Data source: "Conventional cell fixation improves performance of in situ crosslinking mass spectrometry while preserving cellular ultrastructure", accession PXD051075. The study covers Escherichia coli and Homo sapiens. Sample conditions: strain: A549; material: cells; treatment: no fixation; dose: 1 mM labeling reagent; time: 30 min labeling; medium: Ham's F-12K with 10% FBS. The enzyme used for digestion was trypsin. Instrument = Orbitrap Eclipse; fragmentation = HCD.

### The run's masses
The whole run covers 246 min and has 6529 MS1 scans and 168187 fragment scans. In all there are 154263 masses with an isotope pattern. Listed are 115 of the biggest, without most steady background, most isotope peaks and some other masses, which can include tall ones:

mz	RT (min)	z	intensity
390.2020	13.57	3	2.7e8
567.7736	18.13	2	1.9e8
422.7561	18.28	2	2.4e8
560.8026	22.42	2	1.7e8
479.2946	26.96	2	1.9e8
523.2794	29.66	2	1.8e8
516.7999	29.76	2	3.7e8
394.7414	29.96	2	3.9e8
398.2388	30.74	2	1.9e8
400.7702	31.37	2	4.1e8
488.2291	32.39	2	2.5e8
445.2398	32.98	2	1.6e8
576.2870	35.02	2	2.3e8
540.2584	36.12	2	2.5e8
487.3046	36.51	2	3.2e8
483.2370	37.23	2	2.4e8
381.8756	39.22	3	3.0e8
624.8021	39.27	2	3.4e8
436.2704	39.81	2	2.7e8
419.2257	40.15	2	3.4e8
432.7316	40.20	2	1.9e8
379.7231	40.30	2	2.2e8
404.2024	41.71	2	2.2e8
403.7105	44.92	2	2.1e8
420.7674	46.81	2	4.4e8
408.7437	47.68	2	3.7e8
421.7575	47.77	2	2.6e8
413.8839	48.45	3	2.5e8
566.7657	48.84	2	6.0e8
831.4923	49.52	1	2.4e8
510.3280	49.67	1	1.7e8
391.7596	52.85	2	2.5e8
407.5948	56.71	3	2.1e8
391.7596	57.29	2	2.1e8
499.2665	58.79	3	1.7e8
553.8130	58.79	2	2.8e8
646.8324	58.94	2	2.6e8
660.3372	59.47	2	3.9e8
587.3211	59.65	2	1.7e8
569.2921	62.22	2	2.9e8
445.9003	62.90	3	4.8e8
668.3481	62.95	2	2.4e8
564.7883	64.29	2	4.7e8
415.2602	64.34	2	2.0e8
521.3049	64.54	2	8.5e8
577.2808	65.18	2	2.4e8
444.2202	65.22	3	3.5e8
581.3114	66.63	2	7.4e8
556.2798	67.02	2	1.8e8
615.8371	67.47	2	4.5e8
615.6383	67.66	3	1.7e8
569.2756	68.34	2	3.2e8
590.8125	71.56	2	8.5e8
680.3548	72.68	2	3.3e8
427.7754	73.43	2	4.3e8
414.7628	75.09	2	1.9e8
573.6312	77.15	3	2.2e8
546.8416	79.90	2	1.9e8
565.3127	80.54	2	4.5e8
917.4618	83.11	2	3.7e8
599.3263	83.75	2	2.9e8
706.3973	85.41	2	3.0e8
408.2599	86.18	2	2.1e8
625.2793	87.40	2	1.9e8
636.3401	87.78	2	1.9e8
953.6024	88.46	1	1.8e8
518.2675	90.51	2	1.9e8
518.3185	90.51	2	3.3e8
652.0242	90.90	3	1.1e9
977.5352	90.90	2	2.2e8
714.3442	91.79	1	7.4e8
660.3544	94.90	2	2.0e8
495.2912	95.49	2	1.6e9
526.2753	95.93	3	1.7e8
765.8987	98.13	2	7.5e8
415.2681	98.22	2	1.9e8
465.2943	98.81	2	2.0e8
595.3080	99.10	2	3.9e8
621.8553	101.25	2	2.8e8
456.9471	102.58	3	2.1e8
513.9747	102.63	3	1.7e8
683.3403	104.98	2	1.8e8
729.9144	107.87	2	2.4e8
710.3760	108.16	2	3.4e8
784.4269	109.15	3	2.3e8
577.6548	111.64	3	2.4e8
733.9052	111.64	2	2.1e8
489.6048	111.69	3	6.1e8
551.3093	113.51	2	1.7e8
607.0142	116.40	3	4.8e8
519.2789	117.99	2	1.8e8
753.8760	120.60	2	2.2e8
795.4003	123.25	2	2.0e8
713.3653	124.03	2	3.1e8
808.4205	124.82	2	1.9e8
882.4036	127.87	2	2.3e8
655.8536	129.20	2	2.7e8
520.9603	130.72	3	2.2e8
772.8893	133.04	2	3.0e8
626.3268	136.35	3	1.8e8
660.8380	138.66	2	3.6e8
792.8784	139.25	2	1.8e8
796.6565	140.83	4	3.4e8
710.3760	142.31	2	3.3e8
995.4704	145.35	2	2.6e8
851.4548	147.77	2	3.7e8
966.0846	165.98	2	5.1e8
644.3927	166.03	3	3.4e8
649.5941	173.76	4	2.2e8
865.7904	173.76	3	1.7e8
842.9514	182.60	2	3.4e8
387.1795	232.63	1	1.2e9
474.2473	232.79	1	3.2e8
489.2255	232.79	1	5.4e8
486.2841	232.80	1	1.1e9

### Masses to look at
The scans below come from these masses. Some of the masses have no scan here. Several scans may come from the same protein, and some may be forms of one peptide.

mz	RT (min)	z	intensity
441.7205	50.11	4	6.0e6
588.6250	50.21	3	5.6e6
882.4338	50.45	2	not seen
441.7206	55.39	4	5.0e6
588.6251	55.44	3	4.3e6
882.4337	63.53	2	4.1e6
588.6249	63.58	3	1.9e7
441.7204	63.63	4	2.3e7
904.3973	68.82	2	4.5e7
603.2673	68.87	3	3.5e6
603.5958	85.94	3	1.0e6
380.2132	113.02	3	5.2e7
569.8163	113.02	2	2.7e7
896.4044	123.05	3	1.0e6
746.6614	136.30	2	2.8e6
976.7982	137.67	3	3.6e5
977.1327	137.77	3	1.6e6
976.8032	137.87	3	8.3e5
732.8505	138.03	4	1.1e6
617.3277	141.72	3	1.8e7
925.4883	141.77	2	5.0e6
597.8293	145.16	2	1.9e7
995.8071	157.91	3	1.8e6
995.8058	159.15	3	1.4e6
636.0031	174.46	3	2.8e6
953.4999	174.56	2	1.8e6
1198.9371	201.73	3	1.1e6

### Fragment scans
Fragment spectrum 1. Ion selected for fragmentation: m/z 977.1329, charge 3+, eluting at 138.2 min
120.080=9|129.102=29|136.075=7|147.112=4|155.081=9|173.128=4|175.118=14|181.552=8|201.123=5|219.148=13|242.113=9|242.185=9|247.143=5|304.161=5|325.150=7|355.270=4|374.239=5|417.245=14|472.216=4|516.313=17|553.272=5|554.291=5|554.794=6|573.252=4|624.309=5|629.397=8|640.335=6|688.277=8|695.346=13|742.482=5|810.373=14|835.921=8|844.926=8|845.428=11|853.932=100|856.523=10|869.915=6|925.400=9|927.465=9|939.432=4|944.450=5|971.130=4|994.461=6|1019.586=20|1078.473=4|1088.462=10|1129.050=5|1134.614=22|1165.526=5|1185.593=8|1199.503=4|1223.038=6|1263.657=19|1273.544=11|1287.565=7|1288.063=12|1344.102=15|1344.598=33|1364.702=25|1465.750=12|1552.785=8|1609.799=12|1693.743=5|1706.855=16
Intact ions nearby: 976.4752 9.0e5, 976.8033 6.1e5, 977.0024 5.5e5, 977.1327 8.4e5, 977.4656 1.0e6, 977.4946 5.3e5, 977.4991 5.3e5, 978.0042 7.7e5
Matched peaks:
| m/z | ion |
|---|---|
| 175.118 | y1 |
| 553.272 | y4 |
| 624.309 | y5 |
| 695.346 | y6 |
| 810.373 | y7 |
| 925.400 | y8 |
| 1088.462 | y9 |
| 1273.544 | y11 |
| 1693.743 | y15 |
| 1165.526 | y20^2 |
| 1223.038 | y21^2 |
| 1287.565 | y22^2 |
| 1344.102 | y23^2 |
| 242.185 | b2 |
| 355.270 | b3 |
| 1199.503 | y10-17 |
| 971.130 | parent-17^3 |
| 120.080 | imm F |
| 136.075 | imm Y |
| 1288.063 | y22^2 isotope |
| 1344.598 | y23^2 isotope |
Shortlist:
1) LKLEDFFARN(deam)SYVAGQYDDAASYQR selected as M+1, probability 90%

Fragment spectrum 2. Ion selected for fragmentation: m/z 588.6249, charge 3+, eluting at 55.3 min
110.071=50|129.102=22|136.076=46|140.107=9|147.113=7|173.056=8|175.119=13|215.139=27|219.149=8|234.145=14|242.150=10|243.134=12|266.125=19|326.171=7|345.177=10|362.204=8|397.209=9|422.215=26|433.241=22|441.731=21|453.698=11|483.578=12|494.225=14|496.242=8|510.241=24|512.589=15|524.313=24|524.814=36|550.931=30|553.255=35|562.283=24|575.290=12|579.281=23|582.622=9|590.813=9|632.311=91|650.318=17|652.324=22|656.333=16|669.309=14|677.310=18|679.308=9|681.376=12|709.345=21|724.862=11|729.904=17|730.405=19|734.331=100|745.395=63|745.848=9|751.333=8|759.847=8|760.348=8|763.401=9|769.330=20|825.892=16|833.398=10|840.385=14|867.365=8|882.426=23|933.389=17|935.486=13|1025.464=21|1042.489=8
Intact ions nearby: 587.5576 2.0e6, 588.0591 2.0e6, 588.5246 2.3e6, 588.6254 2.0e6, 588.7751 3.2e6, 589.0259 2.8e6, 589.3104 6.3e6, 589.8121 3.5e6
Matched peaks:
| m/z | ion |
|---|---|
| 175.119 | y1 |
| 575.290 | y5 |
| 632.311 | y6 |
| 745.395 | y7 |
| 441.731 | y8^2 |
| 590.813 | y11^2 |
| 656.333 | y12^2 |
| 724.862 | y13^2 |
| 483.578 | y13^3 |
| 512.589 | y14^3 |
| 825.892 | y15^2 |
| 550.931 | y15^3 |
| 769.330 | b7 |
| 510.241 | b9^2 |
| 582.622 | parent-18^3 |
| 110.071 | imm H |
Shortlist:
1) LN(deam)SHMNALHLGSQANR, probability 98%

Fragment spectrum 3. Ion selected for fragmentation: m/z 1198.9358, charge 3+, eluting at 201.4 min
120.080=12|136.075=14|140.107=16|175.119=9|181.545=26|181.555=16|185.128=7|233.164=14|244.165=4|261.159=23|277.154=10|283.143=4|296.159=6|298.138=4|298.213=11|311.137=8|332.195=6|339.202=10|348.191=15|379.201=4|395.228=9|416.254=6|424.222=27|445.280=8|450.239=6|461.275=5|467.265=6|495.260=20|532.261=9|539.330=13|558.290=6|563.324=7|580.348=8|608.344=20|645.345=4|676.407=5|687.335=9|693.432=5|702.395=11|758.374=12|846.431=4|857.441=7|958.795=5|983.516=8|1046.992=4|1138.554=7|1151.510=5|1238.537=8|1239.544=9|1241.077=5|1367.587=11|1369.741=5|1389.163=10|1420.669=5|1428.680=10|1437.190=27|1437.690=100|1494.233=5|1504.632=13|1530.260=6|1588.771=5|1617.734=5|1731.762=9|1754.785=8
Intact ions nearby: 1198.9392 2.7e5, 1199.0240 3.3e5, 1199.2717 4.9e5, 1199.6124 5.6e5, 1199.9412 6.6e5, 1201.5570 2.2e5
Matched peaks:
| m/z | ion |
|---|---|
| 175.119 | y1 |
| 532.261 | y4 |
| 645.345 | y5 |
| 1151.510 | y9 |
| 1238.537 | y10 |
| 1367.587 | y11 |
| 1504.632 | y12 |
| 1617.734 | y13 |
| 1731.762 | y14 |
| 1389.163 | y23^2 |
| 1437.690 | y24^2 |
| 1494.233 | y25^2 |
| 261.159 | b2 |
| 424.222 | b3 |
| 608.344 | b5 |
| 1428.680 | y24-18^2 |
| 233.164 | a2 |
| 580.348 | a5 |
| 185.128 | LA internal |
| 277.154 | YL internal |
| 283.143 | FY-28 internal |
| 296.159 | PPT internal |
| 298.213 | LAL internal |
| 311.137 | FY internal |
| 348.191 | YLA internal |
| 395.228 | PPTV internal |
| 461.275 | YLAL internal |
| 495.260 | FYLA internal |
| 558.290 | PPTVY internal |
| 687.335 | PPTVYE internal |
| 120.080 | imm F |
| 136.075 | imm Y |
| 1239.544 | y10 isotope |
Shortlist:
1) LFYLALPPTVYEAVTK(cam)NIHESC(cam)MSQIGWNR, probability 35%
2) something unlisted, probability 65%

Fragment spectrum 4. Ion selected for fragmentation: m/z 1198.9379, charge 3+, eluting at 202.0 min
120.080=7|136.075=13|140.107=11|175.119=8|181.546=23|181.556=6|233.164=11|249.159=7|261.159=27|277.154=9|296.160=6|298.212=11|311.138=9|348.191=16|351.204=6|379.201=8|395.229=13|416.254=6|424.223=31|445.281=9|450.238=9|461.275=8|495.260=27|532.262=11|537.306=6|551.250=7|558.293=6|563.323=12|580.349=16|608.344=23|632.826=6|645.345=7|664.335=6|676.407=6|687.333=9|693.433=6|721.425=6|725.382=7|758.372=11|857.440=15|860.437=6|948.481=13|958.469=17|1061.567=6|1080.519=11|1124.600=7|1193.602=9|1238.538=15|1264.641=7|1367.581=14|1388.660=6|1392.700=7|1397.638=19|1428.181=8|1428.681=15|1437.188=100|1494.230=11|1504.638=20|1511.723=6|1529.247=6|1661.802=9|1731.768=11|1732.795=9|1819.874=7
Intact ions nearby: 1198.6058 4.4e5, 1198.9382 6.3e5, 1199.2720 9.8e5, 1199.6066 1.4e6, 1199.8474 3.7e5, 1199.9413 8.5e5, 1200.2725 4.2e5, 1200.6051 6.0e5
Matched peaks:
| m/z | ion |
|---|---|
| 175.119 | y1 |
| 532.262 | y4 |
| 645.345 | y5 |
| 860.437 | y7 |
| 1238.538 | y10 |
| 1367.581 | y11 |
| 1504.638 | y12 |
| 1731.768 | y14 |
| 1388.660 | y23^2 |
| 1437.188 | y24^2 |
| 1529.247 | y26^2 |
| 261.159 | b2 |
| 424.223 | b3 |
| 537.306 | b4 |
| 608.344 | b5 |
| 721.425 | b6 |
| 1428.181 | y24-18^2 |
| 1428.681 | y24-17^2 |
| 233.164 | a2 |
| 580.349 | a5 |
| 693.433 | a6 |
| 249.159 | YL-28 internal |
| 277.154 | YL internal |
| 296.160 | PPT internal |
| 298.212 | LAL internal |
| 311.138 | FY internal |
| 348.191 | YLA internal |
| 395.229 | PPTV internal |
| 461.275 | YLAL internal |
| 495.260 | FYLA internal |
| 558.293 | PPTVY internal |
| 687.333 | PPTVYE internal |
| 120.080 | imm F |
| 136.075 | imm Y |
Shortlist:
1) LFYLALPPTVYEAVTK(prop)NIHESC(cam)MSQIGWNR selected as M+1, probability 40%
2) something unlisted, probability 60%

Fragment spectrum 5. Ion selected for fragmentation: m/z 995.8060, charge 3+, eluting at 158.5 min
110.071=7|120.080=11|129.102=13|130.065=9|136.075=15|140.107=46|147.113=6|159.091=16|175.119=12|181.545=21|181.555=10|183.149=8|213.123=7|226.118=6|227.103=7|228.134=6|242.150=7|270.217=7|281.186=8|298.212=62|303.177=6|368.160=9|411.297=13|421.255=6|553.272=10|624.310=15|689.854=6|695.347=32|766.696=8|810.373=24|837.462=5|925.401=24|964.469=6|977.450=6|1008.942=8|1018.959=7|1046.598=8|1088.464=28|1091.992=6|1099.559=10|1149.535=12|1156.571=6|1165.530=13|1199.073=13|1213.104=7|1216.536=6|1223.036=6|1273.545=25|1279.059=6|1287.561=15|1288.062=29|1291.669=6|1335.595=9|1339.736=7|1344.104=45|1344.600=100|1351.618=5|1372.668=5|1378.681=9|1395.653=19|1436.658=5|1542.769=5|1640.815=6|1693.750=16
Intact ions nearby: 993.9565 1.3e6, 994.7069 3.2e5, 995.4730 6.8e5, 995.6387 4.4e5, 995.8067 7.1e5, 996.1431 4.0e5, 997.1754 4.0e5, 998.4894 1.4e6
Matched peaks:
| m/z | ion |
|---|---|
| 175.119 | y1 |
| 303.177 | y2 |
| 553.272 | y4 |
| 624.310 | y5 |
| 695.347 | y6 |
| 810.373 | y7 |
| 925.401 | y8 |
| 1088.464 | y9 |
| 1273.545 | y11 |
| 1693.750 | y15 |
| 1436.658 | y24^2 |
| 1542.769 | b12 |
| 228.134 | VAG internal |
| 120.080 | imm F |
| 136.075 | imm Y |
Shortlist:
1) LK(cm)LEDFFARNSYVAGQYDDAASYQR, probability 60%
2) something unlisted, probability 40%

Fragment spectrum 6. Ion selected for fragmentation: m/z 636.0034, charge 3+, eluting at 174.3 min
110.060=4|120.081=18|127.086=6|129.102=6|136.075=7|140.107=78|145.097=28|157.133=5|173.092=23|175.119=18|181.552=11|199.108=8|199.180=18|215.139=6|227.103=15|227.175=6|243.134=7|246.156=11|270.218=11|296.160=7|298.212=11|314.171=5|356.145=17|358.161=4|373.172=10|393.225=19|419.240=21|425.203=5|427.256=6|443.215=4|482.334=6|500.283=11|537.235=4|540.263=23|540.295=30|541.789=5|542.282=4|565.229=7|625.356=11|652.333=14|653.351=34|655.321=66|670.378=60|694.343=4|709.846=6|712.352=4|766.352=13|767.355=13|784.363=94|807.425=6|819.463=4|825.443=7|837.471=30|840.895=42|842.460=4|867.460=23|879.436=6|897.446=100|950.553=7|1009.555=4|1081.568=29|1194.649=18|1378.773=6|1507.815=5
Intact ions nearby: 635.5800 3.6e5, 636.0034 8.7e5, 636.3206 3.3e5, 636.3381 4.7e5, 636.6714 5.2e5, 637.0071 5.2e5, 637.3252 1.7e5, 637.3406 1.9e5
Matched peaks:
| m/z | ion |
|---|---|
| 175.119 | y1 |
| 246.156 | y2 |
| 393.225 | y3 |
| 540.295 | y4 |
| 655.321 | y5 |
| 784.363 | y6 |
| 897.446 | y7 |
| 1081.568 | y8 |
| 1194.649 | y9 |
| 1378.773 | y10 |
| 1507.815 | y11 |
| 867.460 | y13^2 |
| 173.092 | b2 |
| 712.352 | b6 |
| 825.443 | b7 |
| 1009.555 | b8 |
| 766.352 | y6-18 |
| 879.436 | y7-18 |
| 694.343 | b6-18 |
| 807.425 | b7-18 |
| 145.097 | a2 |
| 199.108 | TP internal |
| 215.139 | LE-28 internal |
| 227.103 | PE internal |
| 243.134 | LE internal |
| 270.218 | K(prop)L-28 internal |
| 296.160 | EK(prop)-18 internal |
| 298.212 | K(prop)L internal |
| 314.171 | EK(prop) internal |
| 356.145 | PEE internal |
| 358.161 | LED internal |
| 425.203 | EEK(prop)-18 internal |
| 427.256 | EK(prop)L internal |
| 443.215 | EEK(prop) internal |
| 482.334 | K(prop)LK(prop) internal |
| 540.263 | PEEK(prop) internal |
| 542.282 | K(prop)LED internal |
| 653.351 | PEEK(prop)L internal |
| 837.471 | PEEK(prop)LK(prop) internal |
| 120.081 | imm F |
Shortlist:
1) ATPEEK(prop)LK(prop)LEDFFAR, probability 90%

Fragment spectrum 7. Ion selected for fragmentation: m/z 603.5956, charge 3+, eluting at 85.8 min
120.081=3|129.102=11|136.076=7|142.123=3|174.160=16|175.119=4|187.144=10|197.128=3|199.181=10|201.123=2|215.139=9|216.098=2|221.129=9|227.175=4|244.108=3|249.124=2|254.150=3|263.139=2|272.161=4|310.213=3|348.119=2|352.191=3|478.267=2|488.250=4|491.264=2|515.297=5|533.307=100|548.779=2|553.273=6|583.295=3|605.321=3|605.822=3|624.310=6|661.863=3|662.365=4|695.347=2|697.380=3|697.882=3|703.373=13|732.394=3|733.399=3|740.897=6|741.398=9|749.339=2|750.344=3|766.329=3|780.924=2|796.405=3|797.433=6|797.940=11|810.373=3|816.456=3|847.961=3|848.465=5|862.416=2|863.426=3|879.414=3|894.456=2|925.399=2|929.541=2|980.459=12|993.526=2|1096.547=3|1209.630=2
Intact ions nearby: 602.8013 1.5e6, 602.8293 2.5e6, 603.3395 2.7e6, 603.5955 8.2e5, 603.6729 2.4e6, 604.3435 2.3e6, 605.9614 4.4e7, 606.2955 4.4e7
Matched peaks:
| m/z | ion |
|---|---|
| 175.119 | y1 |
| 553.273 | y4 |
| 624.310 | y5 |
| 695.347 | y6 |
| 810.373 | y7 |
| 925.399 | y8 |
| 348.119 | b3-18 |
| 136.076 | imm Y |
Shortlist:
1) N(deam)SYVAGQYDDAASYQR, probability 80%
2) something unlisted, probability 20%

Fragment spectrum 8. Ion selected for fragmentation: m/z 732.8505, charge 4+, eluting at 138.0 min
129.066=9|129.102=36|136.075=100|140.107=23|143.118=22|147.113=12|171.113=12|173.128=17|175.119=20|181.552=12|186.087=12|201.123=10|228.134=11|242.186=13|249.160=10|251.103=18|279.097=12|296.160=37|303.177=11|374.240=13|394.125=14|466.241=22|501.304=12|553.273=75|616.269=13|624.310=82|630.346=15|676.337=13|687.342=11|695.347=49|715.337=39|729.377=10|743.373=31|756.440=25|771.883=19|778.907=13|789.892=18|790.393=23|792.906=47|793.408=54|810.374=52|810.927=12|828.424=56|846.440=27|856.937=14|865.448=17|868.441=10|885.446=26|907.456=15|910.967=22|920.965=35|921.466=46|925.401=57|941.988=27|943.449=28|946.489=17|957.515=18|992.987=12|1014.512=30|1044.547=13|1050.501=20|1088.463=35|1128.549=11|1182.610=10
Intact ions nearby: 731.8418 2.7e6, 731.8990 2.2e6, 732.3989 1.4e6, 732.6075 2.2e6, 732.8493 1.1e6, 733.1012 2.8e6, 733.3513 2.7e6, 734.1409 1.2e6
Matched peaks:
| m/z | ion |
|---|---|
| 175.119 | y1 |
| 303.177 | y2 |
| 466.241 | y3 |
| 553.273 | y4 |
| 624.310 | y5 |
| 695.347 | y6 |
| 810.374 | y7 |
| 925.401 | y8 |
| 1088.463 | y9 |
| 242.186 | b2 |
| 743.373 | b12^2 |
| 792.906 | b13^2 |
| 828.424 | b14^2 |
| 856.937 | b15^2 |
| 920.965 | b16^2 |
| 729.377 | b6-17 |
| 129.066 | AG internal |
| 143.118 | VA-28 internal |
| 171.113 | VA internal |
| 186.087 | GQ internal |
| 228.134 | VAG internal |
| 251.103 | SY internal |
| 279.097 | YD internal |
| 394.125 | YDD internal |
| 136.075 | imm Y |
| 793.408 | b13^2 isotope |
| 921.466 | b16^2 isotope |
Shortlist:
1) LKLEDFFARN(deam)SYVAGQYDDAASYQR, probability 85%
2) something unlisted, probability 15%

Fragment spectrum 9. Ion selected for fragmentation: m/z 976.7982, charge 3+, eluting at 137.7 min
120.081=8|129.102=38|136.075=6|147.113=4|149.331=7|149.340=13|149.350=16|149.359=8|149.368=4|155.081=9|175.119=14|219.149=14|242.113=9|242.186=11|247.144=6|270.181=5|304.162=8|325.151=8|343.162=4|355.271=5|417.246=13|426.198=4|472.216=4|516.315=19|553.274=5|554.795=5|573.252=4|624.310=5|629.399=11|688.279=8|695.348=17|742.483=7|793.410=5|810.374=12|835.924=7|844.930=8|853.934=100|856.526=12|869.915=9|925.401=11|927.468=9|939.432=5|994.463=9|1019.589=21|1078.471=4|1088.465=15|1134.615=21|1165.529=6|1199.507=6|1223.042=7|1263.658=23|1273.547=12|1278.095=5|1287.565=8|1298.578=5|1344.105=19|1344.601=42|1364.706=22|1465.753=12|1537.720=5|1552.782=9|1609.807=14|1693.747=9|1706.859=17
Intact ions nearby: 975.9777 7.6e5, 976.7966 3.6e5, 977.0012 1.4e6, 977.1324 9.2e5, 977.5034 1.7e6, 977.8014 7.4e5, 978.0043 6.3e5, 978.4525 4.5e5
Same neutral mass as scan 8, at another charge and at about the same time. Recurring here: that scan's b2, y1, y4, y5, y6, y7, y8 and y9.
Matched peaks:
| m/z | ion |
|---|---|
| 175.119 | y1 |
| 553.274 | y4 |
| 624.310 | y5 |
| 695.348 | y6 |
| 810.374 | y7 |
| 925.401 | y8 |
| 1088.465 | y9 |
| 1273.547 | y11 |
| 1693.747 | y15 |
| 1165.529 | y20^2 |
| 1223.042 | y21^2 |
| 1287.565 | y22^2 |
| 1344.105 | y23^2 |
| 242.186 | b2 |
| 355.271 | b3 |
| 1199.507 | y10-17 |
| 120.081 | imm F |
| 136.075 | imm Y |
| 1344.601 | y23^2 isotope |
Shortlist:
1) LKLEDFFARN(deam)SYVAGQYDDAASYQR, probability 90%

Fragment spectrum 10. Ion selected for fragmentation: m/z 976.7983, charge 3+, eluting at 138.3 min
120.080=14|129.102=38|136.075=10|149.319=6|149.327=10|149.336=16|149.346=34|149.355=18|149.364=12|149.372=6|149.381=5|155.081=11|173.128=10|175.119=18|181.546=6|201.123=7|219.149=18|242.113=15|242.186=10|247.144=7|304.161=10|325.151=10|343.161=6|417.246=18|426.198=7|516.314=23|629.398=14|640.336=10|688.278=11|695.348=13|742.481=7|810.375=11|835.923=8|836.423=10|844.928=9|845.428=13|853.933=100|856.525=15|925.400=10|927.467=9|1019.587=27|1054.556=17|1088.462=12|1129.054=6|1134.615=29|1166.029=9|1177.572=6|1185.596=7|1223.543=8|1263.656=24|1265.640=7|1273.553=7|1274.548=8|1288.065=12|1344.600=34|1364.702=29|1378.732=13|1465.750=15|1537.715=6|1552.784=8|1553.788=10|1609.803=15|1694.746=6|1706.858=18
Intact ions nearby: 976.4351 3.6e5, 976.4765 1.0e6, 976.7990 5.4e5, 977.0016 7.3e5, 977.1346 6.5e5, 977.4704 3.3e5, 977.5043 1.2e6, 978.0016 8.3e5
Same neutral mass as scan 8, at another charge and at about the same time. The peaks in common include scan 8's b2, y1, y6, y7, y8 and y9.
Matched peaks:
| m/z | ion |
|---|---|
| 175.119 | y1 |
| 695.348 | y6 |
| 810.375 | y7 |
| 925.400 | y8 |
| 1088.462 | y9 |
| 1273.553 | y11 |
| 242.186 | b2 |
| 120.080 | imm F |
| 136.075 | imm Y |
| 1274.548 | y11 isotope |
Shortlist:
1) LKLEDFFARN(deam)SYVAGQYDDAASYQR, probability 70%
2) something unlisted, probability 30%

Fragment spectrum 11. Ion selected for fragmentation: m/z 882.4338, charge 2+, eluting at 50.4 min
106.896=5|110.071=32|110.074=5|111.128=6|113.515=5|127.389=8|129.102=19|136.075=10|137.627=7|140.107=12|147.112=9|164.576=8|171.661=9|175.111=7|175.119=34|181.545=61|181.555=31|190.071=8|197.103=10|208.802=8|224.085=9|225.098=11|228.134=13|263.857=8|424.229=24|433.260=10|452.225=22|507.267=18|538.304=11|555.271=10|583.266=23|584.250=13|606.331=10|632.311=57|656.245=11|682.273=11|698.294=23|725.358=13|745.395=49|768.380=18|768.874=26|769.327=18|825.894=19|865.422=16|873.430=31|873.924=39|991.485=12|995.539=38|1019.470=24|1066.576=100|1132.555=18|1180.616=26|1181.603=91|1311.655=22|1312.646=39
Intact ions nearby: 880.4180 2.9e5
Same neutral mass as scan 2, in a different charge state, but 5 min earlier. A modification may sit on another residue here, which would move the fragments between the two sites. Shared peaks include scan 2's b7, y1, y6, y7 and y15^2.
Matched peaks:
| m/z | ion |
|---|---|
| 175.119 | y1 |
| 632.311 | y6 |
| 745.395 | y7 |
| 995.539 | y9 |
| 1066.576 | y10 |
| 1181.603 | y11 |
| 1312.646 | y12 |
| 725.358 | y13^2 |
| 768.874 | y14^2 |
| 825.894 | y15^2 |
| 228.134 | b2 |
| 452.225 | b4 |
| 583.266 | b5 |
| 698.294 | b6 |
| 769.327 | b7 |
| 1019.470 | b9 |
| 1132.555 | b10 |
| 865.422 | y8-17 |
| 424.229 | a4 |
| 555.271 | a5 |
| 873.430 | parent-18^2 |
| 873.924 | parent-17^2 |
| 197.103 | SH-28 internal |
| 225.098 | SH internal |
| 110.071 | imm H |
Shortlist:
1) LNSHMN(deam)ALHLGSQANR, probability 99%

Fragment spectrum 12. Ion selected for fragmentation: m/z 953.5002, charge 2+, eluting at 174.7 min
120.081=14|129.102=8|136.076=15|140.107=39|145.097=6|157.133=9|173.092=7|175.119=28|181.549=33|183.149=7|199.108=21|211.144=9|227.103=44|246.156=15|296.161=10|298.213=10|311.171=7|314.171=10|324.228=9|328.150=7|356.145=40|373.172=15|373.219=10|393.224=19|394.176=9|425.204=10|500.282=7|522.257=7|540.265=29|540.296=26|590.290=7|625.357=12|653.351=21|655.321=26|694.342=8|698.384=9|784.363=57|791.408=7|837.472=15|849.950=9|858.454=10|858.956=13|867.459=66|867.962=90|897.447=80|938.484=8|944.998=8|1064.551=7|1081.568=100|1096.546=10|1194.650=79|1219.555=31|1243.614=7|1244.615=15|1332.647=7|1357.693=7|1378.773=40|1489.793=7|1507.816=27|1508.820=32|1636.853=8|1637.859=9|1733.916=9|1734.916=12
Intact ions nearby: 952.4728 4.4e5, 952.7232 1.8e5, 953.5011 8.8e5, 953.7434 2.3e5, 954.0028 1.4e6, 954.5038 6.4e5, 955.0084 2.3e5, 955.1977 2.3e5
The same neutral mass as scan 6, at another charge and at about the same time. The peaks in common include scan 6's y5, y6, y7, y8, y9, y10, y11 and y13^2.
Matched peaks:
| m/z | ion |
|---|---|
| 175.119 | y1 |
| 246.156 | y2 |
| 393.224 | y3 |
| 540.296 | y4 |
| 655.321 | y5 |
| 784.363 | y6 |
| 897.447 | y7 |
| 1081.568 | y8 |
| 1194.650 | y9 |
| 1378.773 | y10 |
| 1507.816 | y11 |
| 1636.853 | y12 |
| 1733.916 | y13 |
| 867.459 | y13^2 |
| 173.092 | b2 |
| 1064.551 | y8-17 |
| 1489.793 | y11-18 |
| 858.454 | y13-18^2 |
| 694.342 | b6-18 |
| 145.097 | a2 |
| 199.108 | TP internal |
| 227.103 | PE internal |
| 296.161 | EK(prop)-18 internal |
| 298.213 | K(prop)L internal |
| 314.171 | EK(prop) internal |
| 328.150 | TPE internal |
| 356.145 | PEE internal |
| 540.265 | PEEK(prop) internal |
| 653.351 | PEEK(prop)L internal |
| 837.472 | PEEK(prop)LK(prop) internal |
| 120.081 | imm F |
| 858.956 | y13-18^2 isotope |
| 867.962 | y13^2 isotope |
| 1508.820 | y11 isotope |
| 1637.859 | y12 isotope |
| 1734.916 | y13 isotope |
Shortlist:
1) ATPEEK(prop)LK(prop)LEDFFAR, probability 90%

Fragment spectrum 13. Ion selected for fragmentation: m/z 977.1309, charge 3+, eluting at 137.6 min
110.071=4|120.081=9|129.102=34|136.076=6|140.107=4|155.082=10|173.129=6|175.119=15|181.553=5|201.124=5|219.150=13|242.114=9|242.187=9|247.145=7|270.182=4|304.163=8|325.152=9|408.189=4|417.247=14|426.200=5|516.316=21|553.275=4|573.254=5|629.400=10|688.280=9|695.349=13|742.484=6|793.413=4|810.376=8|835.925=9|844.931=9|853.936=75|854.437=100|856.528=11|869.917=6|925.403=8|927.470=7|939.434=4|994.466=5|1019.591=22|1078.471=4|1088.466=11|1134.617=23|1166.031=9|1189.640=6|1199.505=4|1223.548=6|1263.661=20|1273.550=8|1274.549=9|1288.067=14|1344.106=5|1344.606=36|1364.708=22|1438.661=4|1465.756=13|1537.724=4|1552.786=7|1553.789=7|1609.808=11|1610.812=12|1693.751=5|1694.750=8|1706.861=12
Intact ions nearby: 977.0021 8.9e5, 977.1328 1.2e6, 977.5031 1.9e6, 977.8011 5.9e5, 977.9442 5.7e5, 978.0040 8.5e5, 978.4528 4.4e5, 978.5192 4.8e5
Matched peaks:
| m/z | ion |
|---|---|
| 175.119 | y1 |
| 553.275 | y4 |
| 695.349 | y6 |
| 810.376 | y7 |
| 925.403 | y8 |
| 1088.466 | y9 |
| 1273.550 | y11 |
| 1693.751 | y15 |
| 1344.106 | y23^2 |
| 242.187 | b2 |
| 1199.505 | y10-17 |
| 120.081 | imm F |
| 136.076 | imm Y |
| 1274.549 | y11 isotope |
| 1344.606 | y23^2 isotope |
| 1694.750 | y15 isotope |
Shortlist:
1) LKLEDFFARN(deam)SYVAGQYDDAASYQR selected as M+1, probability 90%

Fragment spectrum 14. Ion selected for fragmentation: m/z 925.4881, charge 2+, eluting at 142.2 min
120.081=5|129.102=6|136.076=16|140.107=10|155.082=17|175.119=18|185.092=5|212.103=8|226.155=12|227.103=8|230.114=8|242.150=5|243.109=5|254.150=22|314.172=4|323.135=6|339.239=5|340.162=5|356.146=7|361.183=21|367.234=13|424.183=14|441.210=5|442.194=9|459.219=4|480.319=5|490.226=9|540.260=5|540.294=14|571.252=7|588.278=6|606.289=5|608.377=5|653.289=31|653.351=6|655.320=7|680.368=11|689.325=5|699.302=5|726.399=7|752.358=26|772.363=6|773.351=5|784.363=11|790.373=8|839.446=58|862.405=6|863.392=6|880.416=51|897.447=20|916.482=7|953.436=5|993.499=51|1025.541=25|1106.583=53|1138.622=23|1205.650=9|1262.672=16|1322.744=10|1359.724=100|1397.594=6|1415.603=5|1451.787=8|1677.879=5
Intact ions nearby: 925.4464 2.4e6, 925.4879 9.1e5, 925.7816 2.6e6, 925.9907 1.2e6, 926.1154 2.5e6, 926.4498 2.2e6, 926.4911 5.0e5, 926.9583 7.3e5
Relative to scan 12, the neutral mass is about 56.02 Da lighter. Shared peaks include that scan's y1, y4, y5, y6 and y7. Shifted by that mass: that scan's y8 to 1025.541, y9 to 1138.622, y10 to 1322.744, y11 to 1451.787, y13 to 1677.879.
Matched peaks:
| m/z | ion |
|---|---|
| 175.119 | y1 |
| 540.294 | y4 |
| 655.320 | y5 |
| 784.363 | y6 |
| 897.447 | y7 |
| 1025.541 | y8 |
| 1138.622 | y9 |
| 1322.744 | y10 |
| 1451.787 | y11 |
| 726.399 | y11^2 |
| 1677.879 | y13 |
| 839.446 | y13^2 |
| 880.416 | y7-17 |
| 155.082 | b2-18 |
| 242.150 | a3 |
| 916.482 | parent-18^2 |
| 356.146 | PEE internal |
| 653.351 | PEEK(prop)L internal |
| 120.081 | imm F |
Shortlist:
1) ATPEEK(prop)LKLEDFFAR, probability 90%

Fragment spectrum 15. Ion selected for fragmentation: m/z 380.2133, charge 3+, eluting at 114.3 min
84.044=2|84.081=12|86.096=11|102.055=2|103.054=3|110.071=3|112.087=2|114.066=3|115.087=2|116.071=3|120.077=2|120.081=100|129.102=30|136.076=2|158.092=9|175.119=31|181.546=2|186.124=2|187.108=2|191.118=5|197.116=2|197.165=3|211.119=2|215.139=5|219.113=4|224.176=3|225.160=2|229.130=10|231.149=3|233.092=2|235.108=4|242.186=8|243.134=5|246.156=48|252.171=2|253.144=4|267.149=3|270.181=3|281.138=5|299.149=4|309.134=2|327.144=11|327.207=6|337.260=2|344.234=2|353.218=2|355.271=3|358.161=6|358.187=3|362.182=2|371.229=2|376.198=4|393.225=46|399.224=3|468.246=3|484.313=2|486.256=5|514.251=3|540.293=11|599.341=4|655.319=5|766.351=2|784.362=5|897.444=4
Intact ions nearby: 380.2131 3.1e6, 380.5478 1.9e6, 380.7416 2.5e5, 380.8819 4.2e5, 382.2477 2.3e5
Compared with scan 14, the neutral mass is about 711.34 Da lighter. Shared peaks include scan 14's y1, y4, y5, y6 and y7.
Matched peaks:
| m/z | ion |
|---|---|
| 175.119 | y1 |
| 246.156 | y2 |
| 393.225 | y3 |
| 197.116 | y3^2 |
| 540.293 | y4 |
| 655.319 | y5 |
| 784.362 | y6 |
| 897.444 | y7 |
| 242.186 | b2 |
| 355.271 | b3 |
| 484.313 | b4 |
| 599.341 | b5 |
| 158.092 | y1-17 |
| 229.130 | y2-17 |
| 376.198 | y3-17 |
| 766.351 | y6-18 |
| 224.176 | b2-18 |
| 225.160 | b2-17 |
| 337.260 | b3-18 |
| 191.118 | FA-28 internal |
| 215.139 | LE-28 internal |
| 219.113 | FA internal |
| 243.134 | LE internal |
| 353.218 | KLE-18 internal |
| 358.161 | LED internal |
| 371.229 | KLE internal |
| 486.256 | KLED internal |
| 84.044 | imm E-18 |
| 84.081 | imm K-17 |
| 86.096 | imm L/I |
| 102.055 | imm E |
| 112.087 | imm R-17 |
| 120.081 | imm F |
Shortlist:
1) LKLEDFFAR, probability 98%

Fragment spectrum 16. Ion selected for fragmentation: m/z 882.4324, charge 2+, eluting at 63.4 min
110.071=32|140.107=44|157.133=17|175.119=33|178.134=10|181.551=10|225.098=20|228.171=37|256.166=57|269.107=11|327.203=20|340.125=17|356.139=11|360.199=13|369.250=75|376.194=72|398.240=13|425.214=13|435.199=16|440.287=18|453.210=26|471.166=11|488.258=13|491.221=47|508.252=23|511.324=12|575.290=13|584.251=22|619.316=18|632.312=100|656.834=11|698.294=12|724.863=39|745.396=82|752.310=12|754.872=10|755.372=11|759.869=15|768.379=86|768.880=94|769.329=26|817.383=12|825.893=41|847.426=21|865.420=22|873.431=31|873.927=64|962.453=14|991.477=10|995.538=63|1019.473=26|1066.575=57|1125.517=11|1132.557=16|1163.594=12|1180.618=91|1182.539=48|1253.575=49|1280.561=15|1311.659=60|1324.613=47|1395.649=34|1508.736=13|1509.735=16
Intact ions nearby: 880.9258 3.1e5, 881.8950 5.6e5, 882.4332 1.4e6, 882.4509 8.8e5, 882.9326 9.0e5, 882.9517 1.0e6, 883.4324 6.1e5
The same neutral mass as scan 2, in a different charge state, but 8 min later. Shared peaks include scan 2's b7, y1, y5, y6, y7, y13^2 and y15^2.
Matched peaks:
| m/z | ion |
|---|---|
| 175.119 | y1 |
| 360.199 | y3 |
| 488.258 | y4 |
| 575.290 | y5 |
| 632.312 | y6 |
| 745.396 | y7 |
| 995.538 | y9 |
| 1066.575 | y10 |
| 1180.618 | y11 |
| 1311.659 | y12 |
| 724.863 | y13^2 |
| 768.379 | y14^2 |
| 825.893 | y15^2 |
| 453.210 | b4 |
| 584.251 | b5 |
| 698.294 | b6 |
| 769.329 | b7 |
| 1019.473 | b9 |
| 1132.557 | b10 |
| 865.420 | y8-17 |
| 1163.594 | y11-17 |
| 759.869 | y14-17^2 |
| 817.383 | y15-17^2 |
| 435.199 | b4-18 |
| 752.310 | b7-17 |
| 425.214 | a4 |
| 991.477 | a9 |
| 873.431 | parent-18^2 |
| 873.927 | parent-17^2 |
| 225.098 | SH internal |
| 269.107 | HM internal |
| 340.125 | N(deam)SH internal |
| 356.139 | SHM internal |
| 471.166 | N(deam)SHM internal |
| 110.071 | imm H |
| 768.880 | y14^2 isotope |
Shortlist:
1) LN(deam)SHMNALHLGSQANR, probability 98%

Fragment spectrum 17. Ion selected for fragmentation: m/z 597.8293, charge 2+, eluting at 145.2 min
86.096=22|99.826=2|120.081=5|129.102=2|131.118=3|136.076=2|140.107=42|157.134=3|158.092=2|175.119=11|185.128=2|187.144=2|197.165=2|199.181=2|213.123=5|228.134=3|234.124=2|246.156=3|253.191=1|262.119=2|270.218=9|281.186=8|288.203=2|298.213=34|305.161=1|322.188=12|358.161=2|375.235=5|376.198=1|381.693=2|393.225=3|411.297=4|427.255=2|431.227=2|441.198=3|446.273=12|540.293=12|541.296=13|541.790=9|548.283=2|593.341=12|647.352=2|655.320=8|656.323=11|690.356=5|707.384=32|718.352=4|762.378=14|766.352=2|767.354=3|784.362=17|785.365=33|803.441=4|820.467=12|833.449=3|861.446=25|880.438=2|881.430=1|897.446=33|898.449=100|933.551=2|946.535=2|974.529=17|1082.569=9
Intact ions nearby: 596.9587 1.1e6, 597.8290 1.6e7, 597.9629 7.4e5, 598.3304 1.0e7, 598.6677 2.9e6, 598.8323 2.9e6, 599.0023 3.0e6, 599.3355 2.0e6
Against scan 15, this peptide measures about 56.03 Da heavier. The peaks in common include that scan's y1, y2, y3, y4, y5, y6 and y7. Shifted by that mass: that scan's b2 to 298.213, b3 to 411.297.
Matched peaks:
| m/z | ion |
|---|---|
| 175.119 | y1 |
| 246.156 | y2 |
| 393.225 | y3 |
| 540.293 | y4 |
| 655.320 | y5 |
| 784.362 | y6 |
| 897.446 | y7 |
| 298.213 | b2 |
| 411.297 | b3 |
| 158.092 | y1-17 |
| 376.198 | y3-17 |
| 766.352 | y6-18 |
| 281.186 | b2-17 |
| 270.218 | a2 |
| 358.161 | LED internal |
| 427.255 | K(prop)LE internal |
| 86.096 | imm L/I |
| 120.081 | imm F |
Shortlist:
1) LK(prop)LEDFFAR, probability 90%

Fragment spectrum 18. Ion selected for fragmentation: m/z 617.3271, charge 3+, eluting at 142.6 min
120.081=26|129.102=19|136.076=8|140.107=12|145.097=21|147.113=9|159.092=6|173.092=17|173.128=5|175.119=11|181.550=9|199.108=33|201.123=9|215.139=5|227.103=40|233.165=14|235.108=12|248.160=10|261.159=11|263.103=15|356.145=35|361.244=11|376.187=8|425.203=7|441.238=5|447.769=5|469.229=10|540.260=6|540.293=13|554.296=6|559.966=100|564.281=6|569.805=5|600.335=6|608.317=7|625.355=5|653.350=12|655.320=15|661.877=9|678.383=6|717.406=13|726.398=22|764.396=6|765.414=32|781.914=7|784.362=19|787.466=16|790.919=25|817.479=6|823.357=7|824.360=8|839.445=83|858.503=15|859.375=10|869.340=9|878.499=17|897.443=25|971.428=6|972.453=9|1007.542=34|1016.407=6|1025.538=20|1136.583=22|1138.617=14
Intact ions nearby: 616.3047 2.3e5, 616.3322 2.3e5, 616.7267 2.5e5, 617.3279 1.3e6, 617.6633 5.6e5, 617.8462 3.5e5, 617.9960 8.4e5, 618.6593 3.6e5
Same neutral mass as scan 14, in a different charge state and at about the same time. The peaks in common include that scan's y4, y5, y6, y7, y8, y9, y11^2 and y13^2.
Matched peaks:
| m/z | ion |
|---|---|
| 175.119 | y1 |
| 540.293 | y4 |
| 655.320 | y5 |
| 784.362 | y6 |
| 897.443 | y7 |
| 1025.538 | y8 |
| 1138.617 | y9 |
| 661.877 | y10^2 |
| 726.398 | y11^2 |
| 790.919 | y12^2 |
| 839.445 | y13^2 |
| 559.966 | y13^3 |
| 173.092 | b2 |
| 781.914 | y12-18^2 |
| 145.097 | a2 |
| 356.145 | PEE internal |
| 653.350 | PEEK(prop)L internal |
| 120.081 | imm F |
Shortlist:
1) ATPEEK(prop)LKLEDFFAR, probability 90%

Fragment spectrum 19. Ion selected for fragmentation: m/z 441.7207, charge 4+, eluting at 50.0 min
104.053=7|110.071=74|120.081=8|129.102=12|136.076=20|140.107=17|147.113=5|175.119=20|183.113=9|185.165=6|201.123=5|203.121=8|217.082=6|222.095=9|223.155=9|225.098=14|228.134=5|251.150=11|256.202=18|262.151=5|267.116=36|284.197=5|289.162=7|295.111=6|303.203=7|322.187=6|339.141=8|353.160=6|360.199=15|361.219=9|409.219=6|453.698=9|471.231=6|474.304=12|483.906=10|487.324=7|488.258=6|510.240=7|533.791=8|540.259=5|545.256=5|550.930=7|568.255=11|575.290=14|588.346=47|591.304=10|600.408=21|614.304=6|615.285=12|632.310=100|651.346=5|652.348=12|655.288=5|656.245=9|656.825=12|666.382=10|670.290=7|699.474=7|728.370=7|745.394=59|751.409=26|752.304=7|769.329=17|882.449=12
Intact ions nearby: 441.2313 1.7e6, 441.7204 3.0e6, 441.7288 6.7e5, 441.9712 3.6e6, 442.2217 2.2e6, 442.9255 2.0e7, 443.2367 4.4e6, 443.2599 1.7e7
Same neutral mass as scan 11, in a different charge state and at about the same time. The peaks in common include scan 11's b2, b7, y1, y6 and y7.
Matched peaks:
| m/z | ion |
|---|---|
| 175.119 | y1 |
| 289.162 | y2 |
| 360.199 | y3 |
| 488.258 | y4 |
| 575.290 | y5 |
| 632.310 | y6 |
| 745.394 | y7 |
| 882.449 | y8 |
| 533.791 | y10^2 |
| 591.304 | y11^2 |
| 656.825 | y12^2 |
| 483.906 | y13^3 |
| 550.930 | y15^3 |
| 228.134 | b2 |
| 769.329 | b7 |
| 510.240 | b9^2 |
| 471.231 | y4-17 |
| 614.304 | y6-18 |
| 615.285 | y6-17 |
| 728.370 | y7-17 |
| 752.304 | b7-17 |
| 223.155 | LH-28 internal |
| 225.098 | SH internal |
| 251.150 | LH internal |
| 322.187 | ALH internal |
| 339.141 | NSH internal |
| 104.053 | imm M |
| 110.071 | imm H |
Shortlist:
1) LNSHMN(deam)ALHLGSQANR, probability 98%

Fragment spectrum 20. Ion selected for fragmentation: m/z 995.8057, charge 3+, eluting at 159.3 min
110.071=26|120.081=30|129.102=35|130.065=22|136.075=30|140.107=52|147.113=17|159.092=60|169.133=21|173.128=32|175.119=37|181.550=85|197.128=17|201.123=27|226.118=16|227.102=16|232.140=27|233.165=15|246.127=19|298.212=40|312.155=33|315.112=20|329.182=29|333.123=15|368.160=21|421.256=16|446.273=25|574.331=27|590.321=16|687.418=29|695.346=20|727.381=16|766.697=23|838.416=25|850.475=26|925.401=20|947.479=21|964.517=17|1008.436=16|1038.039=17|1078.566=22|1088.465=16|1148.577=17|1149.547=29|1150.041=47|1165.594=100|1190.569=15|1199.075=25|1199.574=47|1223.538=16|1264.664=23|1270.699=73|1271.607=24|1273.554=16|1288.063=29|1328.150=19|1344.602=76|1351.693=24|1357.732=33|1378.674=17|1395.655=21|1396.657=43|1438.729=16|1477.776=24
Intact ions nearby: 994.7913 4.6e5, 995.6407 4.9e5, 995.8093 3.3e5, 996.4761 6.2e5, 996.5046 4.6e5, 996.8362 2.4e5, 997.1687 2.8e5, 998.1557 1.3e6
Matched peaks:
| m/z | ion |
|---|---|
| 175.119 | y1 |
| 695.346 | y6 |
| 925.401 | y8 |
| 1088.465 | y9 |
| 1273.554 | y11 |
| 298.212 | b2 |
| 1396.657 | b24-18^2 |
| 120.081 | imm F |
| 136.075 | imm Y |
Shortlist:
1) LK(prop)LEDFFARN(deam)SYVAGQYDDAASYQR selected as M+1, probability 40%
2) something unlisted, probability 60%

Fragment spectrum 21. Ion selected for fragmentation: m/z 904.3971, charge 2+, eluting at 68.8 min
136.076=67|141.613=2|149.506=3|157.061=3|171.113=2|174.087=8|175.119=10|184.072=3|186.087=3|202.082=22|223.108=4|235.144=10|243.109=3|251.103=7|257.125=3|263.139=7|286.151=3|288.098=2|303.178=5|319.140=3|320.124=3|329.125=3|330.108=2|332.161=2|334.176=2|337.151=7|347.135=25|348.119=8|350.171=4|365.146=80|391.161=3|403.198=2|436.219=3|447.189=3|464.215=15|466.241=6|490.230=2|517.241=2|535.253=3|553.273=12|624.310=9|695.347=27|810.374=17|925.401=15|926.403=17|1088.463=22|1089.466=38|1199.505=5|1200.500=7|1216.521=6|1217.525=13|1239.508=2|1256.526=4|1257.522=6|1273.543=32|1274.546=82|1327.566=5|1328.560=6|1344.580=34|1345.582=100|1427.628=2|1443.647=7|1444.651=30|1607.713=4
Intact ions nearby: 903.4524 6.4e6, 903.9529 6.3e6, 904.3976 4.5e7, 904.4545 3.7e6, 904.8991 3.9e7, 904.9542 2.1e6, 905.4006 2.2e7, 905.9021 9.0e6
Against scan 9, this peptide measures about 1120.59 Da lighter. Recurring here: that scan's y1, y4, y5, y6, y7, y8, y9 and y11.
Matched peaks:
| m/z | ion |
|---|---|
| 175.119 | y1 |
| 303.178 | y2 |
| 466.241 | y3 |
| 553.273 | y4 |
| 624.310 | y5 |
| 695.347 | y6 |
| 810.374 | y7 |
| 925.401 | y8 |
| 1088.463 | y9 |
| 1216.521 | y10 |
| 1273.543 | y11 |
| 1344.580 | y12 |
| 1443.647 | y13 |
| 202.082 | b2 |
| 365.146 | b3 |
| 464.215 | b4 |
| 535.253 | b5 |
| 286.151 | y2-17 |
| 1199.505 | y10-17 |
| 1256.526 | y11-17 |
| 1327.566 | y12-17 |
| 184.072 | b2-18 |
| 347.135 | b3-18 |
| 348.119 | b3-17 |
| 447.189 | b4-17 |
| 517.241 | b5-18 |
| 174.087 | a2 |
| 337.151 | a3 |
| 436.219 | a4 |
| 171.113 | VA internal |
| 186.087 | GQ internal |
| 223.108 | SY-28 internal |
| 235.144 | YV-28 internal |
| 251.103 | SY internal |
| 257.125 | AGQ internal |
| 263.139 | YV internal |
| 332.161 | SYV-18 internal |
| 334.176 | YVA internal |
| 350.171 | SYV internal |
| 136.076 | imm Y |
| 926.403 | y8 isotope |
| 1200.500 | y10-17 isotope |
| 1257.522 | y11-17 isotope |
| 1328.560 | y12-17 isotope |
Shortlist:
1) NSYVAGQYDDAASYQR, probability 99%

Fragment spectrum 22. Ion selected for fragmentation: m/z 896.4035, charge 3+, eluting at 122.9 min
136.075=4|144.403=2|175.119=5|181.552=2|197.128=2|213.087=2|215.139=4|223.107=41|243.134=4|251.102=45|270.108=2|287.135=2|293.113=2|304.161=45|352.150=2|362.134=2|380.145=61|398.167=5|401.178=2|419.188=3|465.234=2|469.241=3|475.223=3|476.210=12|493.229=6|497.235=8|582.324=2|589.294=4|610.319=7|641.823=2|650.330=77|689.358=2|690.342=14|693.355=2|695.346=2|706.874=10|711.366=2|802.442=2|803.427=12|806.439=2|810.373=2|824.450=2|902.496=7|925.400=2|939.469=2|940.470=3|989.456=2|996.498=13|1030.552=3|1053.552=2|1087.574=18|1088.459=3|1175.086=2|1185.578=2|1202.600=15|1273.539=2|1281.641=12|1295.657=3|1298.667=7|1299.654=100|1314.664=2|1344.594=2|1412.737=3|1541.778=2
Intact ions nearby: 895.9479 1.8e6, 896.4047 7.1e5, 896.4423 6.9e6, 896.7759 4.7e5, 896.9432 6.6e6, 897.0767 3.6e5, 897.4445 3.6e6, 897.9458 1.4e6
Against scan 9, the neutral mass is about 241.18 Da lighter. Shared peaks include that scan's y1, y6, y7, y8, y9 and y11.
Matched peaks:
| m/z | ion |
|---|---|
| 175.119 | y1 |
| 695.346 | y6 |
| 810.373 | y7 |
| 925.400 | y8 |
| 1088.459 | y9 |
| 1273.539 | y11 |
| 243.134 | b2 |
| 215.139 | a2 |
| 136.075 | imm Y |
Shortlist:
1) LEDFFARN(deam)SYVAGQYDDAASYQR, probability 70%
2) something unlisted, probability 30%

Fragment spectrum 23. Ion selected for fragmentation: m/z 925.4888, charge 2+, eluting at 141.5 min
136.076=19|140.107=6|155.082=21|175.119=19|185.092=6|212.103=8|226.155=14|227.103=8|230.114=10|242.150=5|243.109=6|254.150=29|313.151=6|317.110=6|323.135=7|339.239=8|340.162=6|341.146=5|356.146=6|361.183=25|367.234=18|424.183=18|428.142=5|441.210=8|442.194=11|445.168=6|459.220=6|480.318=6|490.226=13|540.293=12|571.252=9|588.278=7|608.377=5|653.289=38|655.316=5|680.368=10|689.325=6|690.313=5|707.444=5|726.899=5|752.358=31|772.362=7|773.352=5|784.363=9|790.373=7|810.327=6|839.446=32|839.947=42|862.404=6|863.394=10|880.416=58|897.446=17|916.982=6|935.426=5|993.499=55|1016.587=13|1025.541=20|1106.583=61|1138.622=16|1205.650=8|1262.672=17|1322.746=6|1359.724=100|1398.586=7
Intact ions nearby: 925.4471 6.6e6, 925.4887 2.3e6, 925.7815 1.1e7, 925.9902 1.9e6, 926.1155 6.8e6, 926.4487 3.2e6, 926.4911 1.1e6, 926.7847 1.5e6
The same precursor as scan 14. Recurring here: scan 14's y4, y5, y6, y7, y8, y9, y10 and y13^2.
Matched peaks:
| m/z | ion |
|---|---|
| 175.119 | y1 |
| 540.293 | y4 |
| 655.316 | y5 |
| 784.363 | y6 |
| 897.446 | y7 |
| 1025.541 | y8 |
| 1138.622 | y9 |
| 1322.746 | y10 |
| 839.446 | y13^2 |
| 880.416 | y7-17 |
| 155.082 | b2-18 |
| 242.150 | a3 |
| 916.982 | parent-17^2 |
| 356.146 | PEE internal |
| 839.947 | y13^2 isotope |
Shortlist:
1) ATPEEK(prop)LKLEDFFAR, probability 90%

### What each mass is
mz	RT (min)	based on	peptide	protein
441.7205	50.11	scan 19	LNSHMN(deam)ALHLGSQANR	G6PD
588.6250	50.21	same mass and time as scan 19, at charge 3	LNSHMN(deam)ALHLGSQANR	G6PD
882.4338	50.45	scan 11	LNSHMN(deam)ALHLGSQANR	G6PD
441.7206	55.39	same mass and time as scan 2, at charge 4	LN(deam)SHMNALHLGSQANR	G6PD
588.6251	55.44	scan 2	LN(deam)SHMNALHLGSQANR	G6PD
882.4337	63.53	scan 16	LN(deam)SHMNALHLGSQANR	G6PD
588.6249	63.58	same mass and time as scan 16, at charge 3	LN(deam)SHMNALHLGSQANR	G6PD
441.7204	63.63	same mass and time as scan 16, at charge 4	LN(deam)SHMNALHLGSQANR	G6PD
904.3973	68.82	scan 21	NSYVAGQYDDAASYQR	G6PD
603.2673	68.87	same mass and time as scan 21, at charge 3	NSYVAGQYDDAASYQR	G6PD
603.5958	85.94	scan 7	N(deam)SYVAGQYDDAASYQR (uncertain)	G6PD, if the peptide is right
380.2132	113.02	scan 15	LKLEDFFAR	G6PD
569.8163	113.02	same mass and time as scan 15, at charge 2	LKLEDFFAR	G6PD
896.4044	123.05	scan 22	LEDFFARN(deam)SYVAGQYDDAASYQR (uncertain)	G6PD, if the peptide is right
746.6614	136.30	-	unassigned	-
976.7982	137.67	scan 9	LKLEDFFARN(deam)SYVAGQYDDAASYQR	G6PD
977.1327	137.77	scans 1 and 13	LKLEDFFARN(deam)SYVAGQYDDAASYQR selected as M+1	G6PD
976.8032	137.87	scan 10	LKLEDFFARN(deam)SYVAGQYDDAASYQR (uncertain)	G6PD, if the peptide is right
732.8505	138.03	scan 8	LKLEDFFARN(deam)SYVAGQYDDAASYQR	G6PD
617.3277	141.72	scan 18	ATPEEK(prop)LKLEDFFAR	G6PD
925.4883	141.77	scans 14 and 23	ATPEEK(prop)LKLEDFFAR	G6PD
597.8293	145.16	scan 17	LK(prop)LEDFFAR	G6PD
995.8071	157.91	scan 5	LK(cm)LEDFFARNSYVAGQYDDAASYQR (uncertain)	G6PD, if the peptide is right
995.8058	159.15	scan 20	LK(prop)LEDFFARN(deam)SYVAGQYDDAASYQR selected as M+1 (only a guess)	G6PD, if the peptide is right
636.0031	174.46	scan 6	ATPEEK(prop)LK(prop)LEDFFAR	G6PD
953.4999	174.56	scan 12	ATPEEK(prop)LK(prop)LEDFFAR	G6PD
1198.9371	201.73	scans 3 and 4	LFYLALPPTVYEAVTK(prop)NIHESC(cam)MSQIGWNR selected as M+1 (only a guess)	G6PD, if the peptide is right

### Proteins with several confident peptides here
- Scans 1, 2, 6, 8, 9, 11, 12, 13, 14, 15, 16, 17, 18, 19, 21 and 23: 5 peptides of Glucose-6-phosphate 1-dehydrogenase (G6PD, P11413). These scans cover residues 90-136 of its 515 residues. Scans 3, 4, 5, 7, 10, 20 and 22 may belong here too.